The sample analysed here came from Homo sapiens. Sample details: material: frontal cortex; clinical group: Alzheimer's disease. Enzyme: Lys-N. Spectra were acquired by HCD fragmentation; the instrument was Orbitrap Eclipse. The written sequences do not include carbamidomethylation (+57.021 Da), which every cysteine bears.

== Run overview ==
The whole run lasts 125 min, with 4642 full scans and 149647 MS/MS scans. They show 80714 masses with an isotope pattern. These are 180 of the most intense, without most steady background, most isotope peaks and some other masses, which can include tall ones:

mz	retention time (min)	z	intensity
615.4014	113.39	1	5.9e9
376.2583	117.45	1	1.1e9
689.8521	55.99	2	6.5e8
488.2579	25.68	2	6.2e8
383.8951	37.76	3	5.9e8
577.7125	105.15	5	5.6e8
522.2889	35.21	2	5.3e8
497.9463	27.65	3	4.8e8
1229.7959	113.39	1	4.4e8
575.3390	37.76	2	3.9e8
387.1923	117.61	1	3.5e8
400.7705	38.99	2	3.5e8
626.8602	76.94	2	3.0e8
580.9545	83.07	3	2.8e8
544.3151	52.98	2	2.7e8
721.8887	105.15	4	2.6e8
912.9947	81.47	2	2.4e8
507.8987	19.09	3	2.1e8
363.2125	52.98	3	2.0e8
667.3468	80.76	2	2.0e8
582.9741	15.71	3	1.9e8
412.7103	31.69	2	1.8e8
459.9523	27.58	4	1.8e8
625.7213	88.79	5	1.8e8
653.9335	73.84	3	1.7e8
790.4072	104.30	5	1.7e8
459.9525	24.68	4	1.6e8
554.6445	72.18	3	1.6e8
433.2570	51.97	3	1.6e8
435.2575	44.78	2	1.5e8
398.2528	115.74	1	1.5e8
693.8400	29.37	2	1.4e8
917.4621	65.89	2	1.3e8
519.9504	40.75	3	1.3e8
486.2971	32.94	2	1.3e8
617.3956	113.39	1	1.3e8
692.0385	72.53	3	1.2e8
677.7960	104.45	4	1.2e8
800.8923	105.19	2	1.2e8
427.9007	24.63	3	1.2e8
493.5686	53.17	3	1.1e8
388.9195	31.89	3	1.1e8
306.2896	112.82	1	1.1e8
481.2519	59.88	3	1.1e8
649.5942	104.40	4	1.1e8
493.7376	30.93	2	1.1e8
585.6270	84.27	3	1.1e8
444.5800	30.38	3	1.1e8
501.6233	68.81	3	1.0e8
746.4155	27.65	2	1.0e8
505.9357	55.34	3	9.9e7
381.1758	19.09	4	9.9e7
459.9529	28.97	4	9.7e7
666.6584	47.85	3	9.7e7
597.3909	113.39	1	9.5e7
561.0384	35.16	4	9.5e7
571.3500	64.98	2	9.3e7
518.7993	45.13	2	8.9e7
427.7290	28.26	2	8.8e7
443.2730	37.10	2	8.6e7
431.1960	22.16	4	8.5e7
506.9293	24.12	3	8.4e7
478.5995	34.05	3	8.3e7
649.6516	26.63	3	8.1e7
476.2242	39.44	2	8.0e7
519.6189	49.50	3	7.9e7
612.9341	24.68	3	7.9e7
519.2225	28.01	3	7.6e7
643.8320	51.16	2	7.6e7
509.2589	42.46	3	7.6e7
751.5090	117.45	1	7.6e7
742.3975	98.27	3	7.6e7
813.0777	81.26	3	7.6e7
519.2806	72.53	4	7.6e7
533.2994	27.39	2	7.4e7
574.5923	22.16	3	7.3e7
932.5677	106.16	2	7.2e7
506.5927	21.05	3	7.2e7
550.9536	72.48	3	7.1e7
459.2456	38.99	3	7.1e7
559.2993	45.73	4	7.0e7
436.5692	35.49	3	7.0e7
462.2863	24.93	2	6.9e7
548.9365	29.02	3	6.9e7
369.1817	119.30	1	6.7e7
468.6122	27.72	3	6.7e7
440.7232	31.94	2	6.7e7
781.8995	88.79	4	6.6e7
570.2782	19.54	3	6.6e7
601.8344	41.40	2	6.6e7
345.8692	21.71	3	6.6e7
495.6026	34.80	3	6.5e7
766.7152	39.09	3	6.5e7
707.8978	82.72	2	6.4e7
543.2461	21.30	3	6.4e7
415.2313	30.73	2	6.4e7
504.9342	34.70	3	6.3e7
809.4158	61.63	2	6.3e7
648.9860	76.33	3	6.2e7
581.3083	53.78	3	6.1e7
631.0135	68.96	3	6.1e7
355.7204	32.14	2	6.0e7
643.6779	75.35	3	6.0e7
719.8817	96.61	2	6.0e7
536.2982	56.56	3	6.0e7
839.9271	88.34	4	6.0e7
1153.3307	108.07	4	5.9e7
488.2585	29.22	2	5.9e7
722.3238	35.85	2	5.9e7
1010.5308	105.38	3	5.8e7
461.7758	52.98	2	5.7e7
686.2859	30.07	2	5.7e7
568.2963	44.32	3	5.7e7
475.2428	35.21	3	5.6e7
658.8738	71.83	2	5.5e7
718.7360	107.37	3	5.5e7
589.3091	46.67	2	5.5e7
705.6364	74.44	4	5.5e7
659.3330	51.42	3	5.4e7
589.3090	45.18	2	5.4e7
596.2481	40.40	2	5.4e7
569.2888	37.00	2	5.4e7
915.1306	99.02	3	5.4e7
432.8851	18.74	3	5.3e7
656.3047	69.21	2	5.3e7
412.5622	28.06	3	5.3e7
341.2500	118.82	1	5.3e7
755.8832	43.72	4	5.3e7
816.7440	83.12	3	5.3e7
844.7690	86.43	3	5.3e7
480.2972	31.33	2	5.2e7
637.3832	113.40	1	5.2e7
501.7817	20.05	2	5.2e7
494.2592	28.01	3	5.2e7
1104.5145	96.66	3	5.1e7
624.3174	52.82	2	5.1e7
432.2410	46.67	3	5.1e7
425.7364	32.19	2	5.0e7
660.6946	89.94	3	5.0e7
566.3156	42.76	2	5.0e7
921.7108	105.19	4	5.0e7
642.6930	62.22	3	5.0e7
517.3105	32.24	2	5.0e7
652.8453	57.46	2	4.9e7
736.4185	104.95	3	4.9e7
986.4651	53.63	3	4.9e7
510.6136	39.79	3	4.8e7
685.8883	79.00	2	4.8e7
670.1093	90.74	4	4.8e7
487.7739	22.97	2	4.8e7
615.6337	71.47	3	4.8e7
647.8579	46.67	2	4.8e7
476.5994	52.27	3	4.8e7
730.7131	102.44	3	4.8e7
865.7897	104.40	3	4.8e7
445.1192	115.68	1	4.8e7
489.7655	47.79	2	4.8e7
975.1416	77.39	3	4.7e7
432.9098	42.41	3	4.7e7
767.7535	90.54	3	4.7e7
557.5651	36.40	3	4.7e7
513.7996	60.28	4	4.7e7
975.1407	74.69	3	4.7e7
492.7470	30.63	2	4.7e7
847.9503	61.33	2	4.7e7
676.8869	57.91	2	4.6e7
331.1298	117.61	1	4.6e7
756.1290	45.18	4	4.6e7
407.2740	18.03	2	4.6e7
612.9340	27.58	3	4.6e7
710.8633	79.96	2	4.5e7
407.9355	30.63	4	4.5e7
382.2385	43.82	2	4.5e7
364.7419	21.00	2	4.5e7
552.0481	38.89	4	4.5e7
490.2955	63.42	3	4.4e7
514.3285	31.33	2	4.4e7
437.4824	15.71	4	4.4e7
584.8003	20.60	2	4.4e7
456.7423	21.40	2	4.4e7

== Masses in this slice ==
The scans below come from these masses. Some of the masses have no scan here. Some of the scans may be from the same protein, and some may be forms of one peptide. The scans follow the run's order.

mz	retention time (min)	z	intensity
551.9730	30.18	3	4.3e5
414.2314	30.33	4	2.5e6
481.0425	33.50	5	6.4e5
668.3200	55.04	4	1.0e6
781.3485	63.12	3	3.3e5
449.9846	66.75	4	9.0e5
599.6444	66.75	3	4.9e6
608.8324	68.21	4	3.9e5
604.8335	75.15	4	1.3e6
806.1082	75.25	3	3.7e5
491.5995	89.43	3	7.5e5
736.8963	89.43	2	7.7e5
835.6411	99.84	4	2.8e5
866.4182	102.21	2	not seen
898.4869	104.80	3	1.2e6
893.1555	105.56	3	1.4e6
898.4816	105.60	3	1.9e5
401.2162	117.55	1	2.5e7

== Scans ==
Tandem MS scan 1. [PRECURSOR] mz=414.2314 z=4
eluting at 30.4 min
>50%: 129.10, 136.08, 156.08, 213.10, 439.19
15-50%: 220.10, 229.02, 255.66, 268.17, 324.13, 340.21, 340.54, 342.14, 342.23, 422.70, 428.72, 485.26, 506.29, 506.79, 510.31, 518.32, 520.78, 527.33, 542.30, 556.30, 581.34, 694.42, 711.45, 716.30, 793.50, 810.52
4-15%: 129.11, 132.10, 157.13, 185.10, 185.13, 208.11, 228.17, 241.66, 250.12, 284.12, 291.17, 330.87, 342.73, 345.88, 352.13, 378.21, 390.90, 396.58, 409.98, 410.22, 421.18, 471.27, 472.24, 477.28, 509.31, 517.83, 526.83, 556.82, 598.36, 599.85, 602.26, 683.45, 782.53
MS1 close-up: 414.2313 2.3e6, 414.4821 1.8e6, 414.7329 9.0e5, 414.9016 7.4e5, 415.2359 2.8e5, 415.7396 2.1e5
Identified fragments: 156.08 is y1 +H | 213.10 is y2 +G | 342.14 is y3 +E | 439.19 is y4 +P | 220.10 is y4^2 | 602.26 is y5 +Y | 716.30 is y6 +N | 422.70 is y7^2 +K | 472.24 is y8^2 +V | 527.33 is b4 | 598.36 is b5 +A | 711.45 is b6 +I | 810.52 is b7 +V | 526.83 is b9^2 +KN | 324.13 is y3-18 | 421.18 is y4-18 | 268.17 is b2-17 | 509.31 is b4-18 | 510.31 is b4-17 | 255.66 is b4-17^2 | 581.34 is b5-17 | 291.17 is b5-17^2 | 694.42 is b6-17 | 793.50 is b7-17 | 517.83 is b9-18^2 | 518.32 is b9-17^2 | 599.85 is b10-17^2 | 683.45 is a6 | 782.53 is a7 | 409.98 is parent-17^4 | 157.13 is int AI-28 | 185.13 is int AI | 228.17 is int VK | 284.12 is int PEG | 129.11 is immonium R | 136.08 is immonium Y | 410.22 is parent-17^4 M+1
Peptide matches:
1) KRIEAIVKNYPEGH (99%)

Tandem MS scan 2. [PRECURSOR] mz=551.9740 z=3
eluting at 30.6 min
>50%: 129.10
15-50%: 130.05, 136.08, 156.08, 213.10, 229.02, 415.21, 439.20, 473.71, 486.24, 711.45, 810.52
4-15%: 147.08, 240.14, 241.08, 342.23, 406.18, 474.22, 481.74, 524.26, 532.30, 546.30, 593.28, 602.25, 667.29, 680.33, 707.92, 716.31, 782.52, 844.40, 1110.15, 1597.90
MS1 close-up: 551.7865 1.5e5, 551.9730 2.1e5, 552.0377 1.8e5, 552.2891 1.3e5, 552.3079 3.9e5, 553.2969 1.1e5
Same neutral mass as scan 1, in a different charge state and at about the same time. Recurring here: that scan's b6, b7, y1, y2, y4, y5 and y6.
Identified fragments: 156.08 is y1 +H | 213.10 is y2 +G | 439.20 is y4 +PE | 602.25 is y5 +Y | 716.31 is y6 +N | 844.40 is y7 +K | 711.45 is b6 | 810.52 is b7 +V | 782.52 is a7 | 546.30 is parent-17^3 | 136.08 is immonium Y
Peptide matches:
1) KRIEAIVKNYPEGH (99%)

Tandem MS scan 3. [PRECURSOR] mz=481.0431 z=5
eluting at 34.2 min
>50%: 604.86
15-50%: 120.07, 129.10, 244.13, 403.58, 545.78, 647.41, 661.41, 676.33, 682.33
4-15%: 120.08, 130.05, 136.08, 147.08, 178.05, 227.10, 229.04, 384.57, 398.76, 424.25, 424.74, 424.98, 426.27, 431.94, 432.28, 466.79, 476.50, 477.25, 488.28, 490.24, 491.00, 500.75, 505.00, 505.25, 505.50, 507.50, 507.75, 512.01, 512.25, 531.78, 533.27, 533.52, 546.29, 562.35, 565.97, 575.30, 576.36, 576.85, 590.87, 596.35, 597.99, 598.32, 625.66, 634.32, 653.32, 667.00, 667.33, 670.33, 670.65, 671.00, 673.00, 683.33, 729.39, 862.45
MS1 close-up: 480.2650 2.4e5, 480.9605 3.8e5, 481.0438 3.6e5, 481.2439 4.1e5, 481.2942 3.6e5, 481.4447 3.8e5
Identified fragments: -
Peptide matches: not identified

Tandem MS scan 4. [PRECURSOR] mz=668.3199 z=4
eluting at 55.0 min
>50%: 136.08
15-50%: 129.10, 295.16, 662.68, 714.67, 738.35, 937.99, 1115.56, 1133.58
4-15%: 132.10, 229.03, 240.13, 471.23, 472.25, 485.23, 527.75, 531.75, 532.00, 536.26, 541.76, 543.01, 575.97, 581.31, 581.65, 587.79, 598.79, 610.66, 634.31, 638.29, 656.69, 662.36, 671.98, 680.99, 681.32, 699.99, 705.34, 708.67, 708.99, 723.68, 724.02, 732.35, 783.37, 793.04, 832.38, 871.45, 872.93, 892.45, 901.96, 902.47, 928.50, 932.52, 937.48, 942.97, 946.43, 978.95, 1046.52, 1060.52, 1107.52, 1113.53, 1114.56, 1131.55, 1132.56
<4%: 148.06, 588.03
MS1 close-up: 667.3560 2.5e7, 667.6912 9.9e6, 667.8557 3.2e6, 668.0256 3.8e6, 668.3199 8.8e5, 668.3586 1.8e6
Identified fragments: 132.10 is y1 +I | 295.16 is y2 +Y | 699.99 is y18^3 | 832.38 is b8 | 485.23 is b9^2 +H | 541.76 is b10^2 +L | 598.79 is b11^2 +N | 634.31 is b12^2 +A | 680.99 is b18^3 | 714.67 is b19^3 +T | 738.35 is b20^3 +A | 240.13 is b2-18 | 136.08 is immonium Y
Peptide matches:
1) KEVESMGAHLNAYSTREHTAYYI (99%)

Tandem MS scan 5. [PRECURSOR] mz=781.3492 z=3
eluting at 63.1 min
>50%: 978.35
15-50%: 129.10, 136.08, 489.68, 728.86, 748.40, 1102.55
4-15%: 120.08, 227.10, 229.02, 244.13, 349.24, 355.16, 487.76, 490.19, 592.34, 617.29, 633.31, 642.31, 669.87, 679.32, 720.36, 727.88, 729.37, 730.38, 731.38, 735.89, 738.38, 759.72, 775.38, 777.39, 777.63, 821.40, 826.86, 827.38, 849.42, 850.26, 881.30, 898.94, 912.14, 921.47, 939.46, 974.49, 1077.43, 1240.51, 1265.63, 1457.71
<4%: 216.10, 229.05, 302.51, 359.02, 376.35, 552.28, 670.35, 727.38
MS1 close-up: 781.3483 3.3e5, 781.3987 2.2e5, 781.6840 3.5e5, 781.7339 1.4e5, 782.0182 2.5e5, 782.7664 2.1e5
Identified fragments: -
Peptide matches: unassigned

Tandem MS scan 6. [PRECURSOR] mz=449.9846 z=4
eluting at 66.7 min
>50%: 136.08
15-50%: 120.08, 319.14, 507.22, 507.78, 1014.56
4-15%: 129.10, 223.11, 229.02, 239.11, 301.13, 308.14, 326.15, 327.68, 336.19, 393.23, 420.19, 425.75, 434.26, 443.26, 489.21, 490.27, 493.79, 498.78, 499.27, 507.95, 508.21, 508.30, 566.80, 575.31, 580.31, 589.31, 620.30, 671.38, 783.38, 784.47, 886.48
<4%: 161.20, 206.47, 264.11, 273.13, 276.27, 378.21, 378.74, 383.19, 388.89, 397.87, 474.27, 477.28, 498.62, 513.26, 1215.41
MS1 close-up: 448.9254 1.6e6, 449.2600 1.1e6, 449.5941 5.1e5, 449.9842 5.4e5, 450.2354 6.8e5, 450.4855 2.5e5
Identified fragments: 319.14 is y2 +HY | 420.19 is y3 +T | 507.22 is y4 +S | 620.30 is y5 +L | 783.38 is y6 +Y | 671.38 is b6 | 336.19 is b6^2 | 784.47 is b7 +L | 443.26 is b8^2 +T | 1014.56 is b9 +E | 507.78 is b9^2 | 589.31 is b10^2 +Y | 301.13 is y2-18 | 489.21 is y4-18 | 383.19 is y6-18^2 | 327.68 is b6-17^2 | 434.26 is b8-18^2 | 498.78 is b9-18^2 | 499.27 is b9-17^2 | 580.31 is b10-18^2 | 239.11 is int TH | 308.14 is int STH-18 | 326.15 is int STH | 136.08 is immonium Y
Peptide matches:
1) KLSRADLTEYLSTHY (99%)

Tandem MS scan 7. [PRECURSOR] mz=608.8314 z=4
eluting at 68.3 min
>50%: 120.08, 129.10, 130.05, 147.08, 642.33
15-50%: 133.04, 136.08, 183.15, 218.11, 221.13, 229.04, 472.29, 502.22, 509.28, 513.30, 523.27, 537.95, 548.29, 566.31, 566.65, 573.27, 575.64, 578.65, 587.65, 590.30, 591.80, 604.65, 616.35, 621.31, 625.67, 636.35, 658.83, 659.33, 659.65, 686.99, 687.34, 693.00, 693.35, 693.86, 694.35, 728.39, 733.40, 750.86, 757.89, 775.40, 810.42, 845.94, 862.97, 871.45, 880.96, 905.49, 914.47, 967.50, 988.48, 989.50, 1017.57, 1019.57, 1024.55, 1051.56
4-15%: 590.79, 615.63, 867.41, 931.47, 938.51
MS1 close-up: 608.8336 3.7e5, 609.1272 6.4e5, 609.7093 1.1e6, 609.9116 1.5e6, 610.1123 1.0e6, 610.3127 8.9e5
Identified fragments: 147.08 is y1 +Q | 218.11 is y2 +A | 775.40 is y15^2 | 513.30 is b10^2 | 880.96 is b17^2 | 587.65 is b17^3 | 1051.56 is b20^2 +LLD | 130.05 is y1-17
Peptide matches:
1) KAPRM(ox)VLAAAGGVEHQQLLDLAQ (90%)

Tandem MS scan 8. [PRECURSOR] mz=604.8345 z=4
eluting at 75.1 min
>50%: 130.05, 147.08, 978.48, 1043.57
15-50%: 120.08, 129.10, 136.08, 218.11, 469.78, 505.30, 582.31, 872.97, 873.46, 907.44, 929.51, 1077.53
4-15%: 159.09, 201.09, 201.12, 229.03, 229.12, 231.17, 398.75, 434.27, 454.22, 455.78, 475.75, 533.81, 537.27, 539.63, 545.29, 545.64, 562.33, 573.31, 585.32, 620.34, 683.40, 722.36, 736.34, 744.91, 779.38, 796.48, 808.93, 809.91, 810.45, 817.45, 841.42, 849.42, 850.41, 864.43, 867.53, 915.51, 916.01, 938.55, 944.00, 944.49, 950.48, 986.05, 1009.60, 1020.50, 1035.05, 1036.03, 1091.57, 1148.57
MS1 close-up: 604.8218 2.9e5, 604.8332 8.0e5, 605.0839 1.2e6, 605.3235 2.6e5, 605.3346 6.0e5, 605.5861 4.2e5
Against scan 7, the neutral mass is about 15.99 Da lighter. Recurring here: scan 7's y1 and y2. Moved by the same mass, divided by the ion's charge: scan 7's b10^2 to 505.30, b17^2 to 872.97, b17^3 to 582.31, b20^2 to 1043.57.
Identified fragments: 147.08 is y1 +Q | 218.11 is y2 +A | 683.40 is b6 | 796.48 is b7 +L | 398.75 is b7^2 | 867.53 is b8 +A | 434.27 is b8^2 | 938.55 is b9 +A | 469.78 is b9^2 | 1009.60 is b10 +A | 505.30 is b10^2 | 533.81 is b11^2 +G | 562.33 is b12^2 +G | 744.91 is b15^2 +VEH | 808.93 is b16^2 +Q | 539.63 is b16^3 | 872.97 is b17^2 +Q | 582.31 is b17^3 | 929.51 is b18^2 +L | 986.05 is b19^2 +L | 1043.57 is b20^2 +D | 130.05 is y1-17 | 201.09 is y2-17 | 1035.05 is b20-17^2 | 201.12 is int VE-28 | 229.12 is int VE
Peptide matches:
1) KAPRMVLAAAGGVEHQQLLDLAQ (99%)

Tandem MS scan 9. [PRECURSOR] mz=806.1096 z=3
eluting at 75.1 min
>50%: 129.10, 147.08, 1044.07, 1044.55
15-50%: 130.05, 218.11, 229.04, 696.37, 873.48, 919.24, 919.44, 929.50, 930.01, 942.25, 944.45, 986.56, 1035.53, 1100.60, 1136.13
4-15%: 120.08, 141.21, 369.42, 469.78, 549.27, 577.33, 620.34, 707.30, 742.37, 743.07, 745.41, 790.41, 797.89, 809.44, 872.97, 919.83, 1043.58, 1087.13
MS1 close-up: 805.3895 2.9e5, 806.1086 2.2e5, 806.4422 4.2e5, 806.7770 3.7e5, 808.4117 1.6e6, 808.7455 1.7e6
Same neutral mass as scan 8, in a different charge state and at about the same time. Recurring here: scan 8's b9^2, b17^2, b18^2, b20^2, y1 and y2.
Identified fragments: 147.08 is y1 +Q | 218.11 is y2 +A | 469.78 is b9^2 | 872.97 is b17^2 | 929.50 is b18^2 +L | 1043.58 is b20^2 +LD | 130.05 is y1-17 | 1100.60 is y21-17^2
Peptide matches:
1) KAPRMVLAAAGGVEHQQLLDLAQ (90%)

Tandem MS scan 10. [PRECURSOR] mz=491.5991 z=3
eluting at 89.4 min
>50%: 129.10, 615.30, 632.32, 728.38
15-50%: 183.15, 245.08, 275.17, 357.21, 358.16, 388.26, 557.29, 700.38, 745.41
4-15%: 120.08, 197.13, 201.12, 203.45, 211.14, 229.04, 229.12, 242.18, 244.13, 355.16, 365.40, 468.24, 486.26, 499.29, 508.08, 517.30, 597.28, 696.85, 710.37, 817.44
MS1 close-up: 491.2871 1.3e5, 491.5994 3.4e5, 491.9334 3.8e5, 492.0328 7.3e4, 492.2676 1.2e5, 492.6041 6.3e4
Identified fragments: 275.17 is y3 +KAG | 388.26 is y4 +L | 517.30 is y5 +E | 632.32 is y6 +D | 745.41 is y7 +I | 244.13 is b2 +KD | 357.21 is b3 +I | 486.26 is b4 +E | 615.30 is b5 +E | 728.38 is b6 +I | 499.29 is y5-18 | 468.24 is b4-18 | 597.28 is b5-18 | 710.37 is b6-18 | 700.38 is a6 | 201.12 is int DI-28 | 229.12 is int DI | 242.18 is int LK | 245.08 is int DE | 358.16 is int DIE
Peptide matches:
1) KDIEEIIDELKAG (99%)

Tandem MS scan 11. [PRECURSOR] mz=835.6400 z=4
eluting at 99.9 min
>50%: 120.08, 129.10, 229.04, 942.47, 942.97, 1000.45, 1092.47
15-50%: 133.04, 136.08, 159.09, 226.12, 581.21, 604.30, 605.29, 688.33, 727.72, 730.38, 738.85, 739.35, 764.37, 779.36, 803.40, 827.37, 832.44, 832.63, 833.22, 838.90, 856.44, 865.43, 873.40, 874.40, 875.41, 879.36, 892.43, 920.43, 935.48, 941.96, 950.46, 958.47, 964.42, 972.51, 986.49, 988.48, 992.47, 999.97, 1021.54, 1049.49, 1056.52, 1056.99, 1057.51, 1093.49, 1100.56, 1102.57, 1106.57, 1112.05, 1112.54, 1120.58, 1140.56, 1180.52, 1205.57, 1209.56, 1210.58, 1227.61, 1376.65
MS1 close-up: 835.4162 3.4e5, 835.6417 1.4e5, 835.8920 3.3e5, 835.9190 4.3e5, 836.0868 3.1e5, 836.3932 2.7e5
Identified fragments: 581.21 is y4 | 827.37 is y6 +FV | 964.42 is y7 +H | 1092.47 is y9 +GA | 1205.57 is y10 +L | 688.33 is y12^2 +GL | 738.85 is y13^2 +T | 838.90 is y15^2 +AE | 920.43 is y16^2 +Y | 1000.45 is y17^2 +C | 1056.99 is y18^2 +I | 764.37 is b6 | 892.43 is b7 +Q | 1140.56 is b9 +TF | 875.41 is b7-17 | 1209.56 is b10-18 | 605.29 is b10-18^2 | 120.08 is immonium F | 133.04 is immonium C(cam) | 136.08 is immonium Y | 739.35 is y13^2 M+1
Peptide matches:
1) KLCQSFQTFSICYAETGLLGAHFVCDRM (99%)

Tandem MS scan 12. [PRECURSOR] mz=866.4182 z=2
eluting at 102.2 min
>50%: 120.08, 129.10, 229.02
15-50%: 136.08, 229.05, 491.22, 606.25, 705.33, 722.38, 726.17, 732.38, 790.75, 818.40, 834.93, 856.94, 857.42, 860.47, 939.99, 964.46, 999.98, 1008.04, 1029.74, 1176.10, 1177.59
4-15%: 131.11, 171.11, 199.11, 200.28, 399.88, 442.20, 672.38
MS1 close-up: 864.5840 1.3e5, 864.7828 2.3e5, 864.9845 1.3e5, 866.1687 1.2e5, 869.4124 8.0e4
Identified fragments: -
Peptide matches: none found

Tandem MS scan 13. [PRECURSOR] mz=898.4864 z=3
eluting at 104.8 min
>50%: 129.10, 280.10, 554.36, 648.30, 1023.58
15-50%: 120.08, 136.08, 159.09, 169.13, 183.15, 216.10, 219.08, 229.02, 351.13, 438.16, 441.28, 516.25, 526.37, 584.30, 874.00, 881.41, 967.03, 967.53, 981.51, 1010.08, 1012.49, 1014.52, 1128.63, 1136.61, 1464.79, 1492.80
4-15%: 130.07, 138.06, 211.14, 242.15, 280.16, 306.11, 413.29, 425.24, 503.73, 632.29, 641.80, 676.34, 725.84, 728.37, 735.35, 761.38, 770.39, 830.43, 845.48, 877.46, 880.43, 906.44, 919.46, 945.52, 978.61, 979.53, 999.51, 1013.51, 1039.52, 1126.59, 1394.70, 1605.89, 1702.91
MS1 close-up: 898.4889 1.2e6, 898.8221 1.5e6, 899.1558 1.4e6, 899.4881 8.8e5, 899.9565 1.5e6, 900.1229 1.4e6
Identified fragments: 280.10 is y2 +M(ox)N | 351.13 is y3 +A | 438.16 is y4 +S | 648.30 is y6 +PI | 761.38 is y7 +L | 441.28 is b5 | 554.36 is b6 +L | 978.61 is b10 | 845.48 is b16^2 | 874.00 is b17^2 +G | 967.03 is b18^2 +W | 1023.58 is b19^2 +L | 1128.63 is b21^2 +PI | 216.10 is y2-64 | 584.30 is y6-64 | 1013.51 is y18-17^2 | 413.29 is a5 | 526.37 is a6 | 242.15 is int AAV | 306.11 is int SAM(ox) | 516.25 is int PISAM(ox) | 159.09 is immonium W | 967.53 is b18^2 M+1
Peptide matches:
1) KAAAVLPVLDLAQRQN(deam)GWLPISAM(ox)N (80%)
2) KAAAVLPVLDLAQ(deam)RQNGWLPISAM(ox)N (5%)
3) KAAAVLPVLDLAQRQ(deam)NGWLPISAM(ox)N (5%)
Too few site-determining ions to place the modification firmly.

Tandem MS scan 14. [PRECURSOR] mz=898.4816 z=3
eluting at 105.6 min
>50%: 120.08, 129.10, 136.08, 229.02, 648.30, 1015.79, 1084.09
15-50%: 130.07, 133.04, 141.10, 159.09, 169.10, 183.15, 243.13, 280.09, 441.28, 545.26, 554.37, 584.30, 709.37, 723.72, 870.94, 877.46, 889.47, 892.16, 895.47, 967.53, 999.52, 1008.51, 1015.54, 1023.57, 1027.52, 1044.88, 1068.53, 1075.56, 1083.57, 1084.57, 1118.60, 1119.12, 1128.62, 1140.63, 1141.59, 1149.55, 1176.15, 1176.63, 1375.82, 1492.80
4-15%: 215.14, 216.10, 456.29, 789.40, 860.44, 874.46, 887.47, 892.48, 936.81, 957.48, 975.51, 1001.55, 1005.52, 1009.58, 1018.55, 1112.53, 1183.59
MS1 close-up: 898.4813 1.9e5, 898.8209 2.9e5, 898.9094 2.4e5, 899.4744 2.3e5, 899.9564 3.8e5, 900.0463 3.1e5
Identified fragments: 280.09 is y2 +M(ox)N | 648.30 is y6 | 1176.63 is y21^2 | 441.28 is b5 | 554.37 is b6 +L | 1023.57 is b19^2 | 216.10 is y2-64 | 584.30 is y6-64 | 892.48 is parent-18^3 | 159.09 is immonium W
Peptide matches:
1) KAAAVLPVLDLAQRQN(deam)GWLPISAM(ox)N (55%)
2) another sequence or form (45%)

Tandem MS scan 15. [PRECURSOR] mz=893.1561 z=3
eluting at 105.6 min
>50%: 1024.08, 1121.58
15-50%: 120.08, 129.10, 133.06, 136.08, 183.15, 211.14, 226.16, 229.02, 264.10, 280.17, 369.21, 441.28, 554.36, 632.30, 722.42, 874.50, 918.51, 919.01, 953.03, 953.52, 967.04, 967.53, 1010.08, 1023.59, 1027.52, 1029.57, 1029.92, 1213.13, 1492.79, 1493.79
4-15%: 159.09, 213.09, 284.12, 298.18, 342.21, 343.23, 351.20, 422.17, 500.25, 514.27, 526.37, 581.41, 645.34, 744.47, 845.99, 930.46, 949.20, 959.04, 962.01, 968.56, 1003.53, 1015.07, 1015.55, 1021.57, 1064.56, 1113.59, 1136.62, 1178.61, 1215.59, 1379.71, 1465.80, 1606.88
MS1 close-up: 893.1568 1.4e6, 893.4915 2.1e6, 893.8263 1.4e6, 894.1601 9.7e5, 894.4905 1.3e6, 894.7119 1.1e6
Identified fragments: 133.06 is y1 +N | 264.10 is y2 +M | 422.17 is y4 +SA | 632.30 is y6 +PI | 342.21 is b4 | 441.28 is b5 +V | 554.36 is b6 +L | 967.04 is b18^2 | 1023.59 is b19^2 +L | 1015.07 is b19-17^2 | 526.37 is a6 | 280.17 is int PIS-18 | 298.18 is int PIS | 369.21 is int PISA | 500.25 is int PISAM | 159.09 is immonium W | 967.53 is b18^2 M+1
Peptide matches:
1) KAAAVLPVLDLAQRQN(deam)GWLPISAMN (80%)
2) another sequence or form (20%)

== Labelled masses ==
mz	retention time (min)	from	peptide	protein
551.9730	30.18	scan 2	KRIEAIVKNYPEGH	NDUFV2
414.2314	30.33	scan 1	KRIEAIVKNYPEGH	NDUFV2
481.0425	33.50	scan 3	not assigned	-
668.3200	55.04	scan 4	KEVESMGAHLNAYSTREHTAYYI	UQCRC1
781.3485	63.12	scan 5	not assigned	-
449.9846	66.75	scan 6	KLSRADLTEYLSTHY	UQCRC1
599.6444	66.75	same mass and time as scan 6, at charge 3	KLSRADLTEYLSTHY	UQCRC1
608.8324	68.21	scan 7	KAPRM(ox)VLAAAGGVEHQQLLDLAQ	UQCRC1
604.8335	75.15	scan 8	KAPRMVLAAAGGVEHQQLLDLAQ	UQCRC1
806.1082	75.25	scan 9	KAPRMVLAAAGGVEHQQLLDLAQ	UQCRC1
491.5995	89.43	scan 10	KDIEEIIDELKAG	NDUFV2
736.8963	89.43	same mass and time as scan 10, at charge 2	KDIEEIIDELKAG	NDUFV2
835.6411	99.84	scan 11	KLCQSFQTFSICYAETGLLGAHFVCDRM	UQCRC1
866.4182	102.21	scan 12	not assigned	-
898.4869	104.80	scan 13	KAAAVLPVLDLAQRQN(deam)GWLPISAM(ox)N (site uncertain)	NDUFV2
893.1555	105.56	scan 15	KAAAVLPVLDLAQRQN(deam)GWLPISAMN (uncertain)	NDUFV2, if the peptide is right
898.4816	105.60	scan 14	KAAAVLPVLDLAQRQN(deam)GWLPISAM(ox)N (uncertain)	NDUFV2, if the peptide is right
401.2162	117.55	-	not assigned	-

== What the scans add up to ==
- Scans 1, 2, 10 and 13: 3 peptides of NADH dehydrogenase [ubiquinone] flavoprotein 2, mitochondrial (NDUFV2, P19404). These scans cover residues 61-99 and 199-211 of its 249 residues. Scans 14 and 15 may belong here too.
- Scans 4, 6, 7, 8, 9 and 11: 4 peptides of Cytochrome b-c1 complex subunit 1, mitochondrial (UQCRC1, P31930). These scans cover residues 111-133, 210-247 and 336-363 of its 480 residues.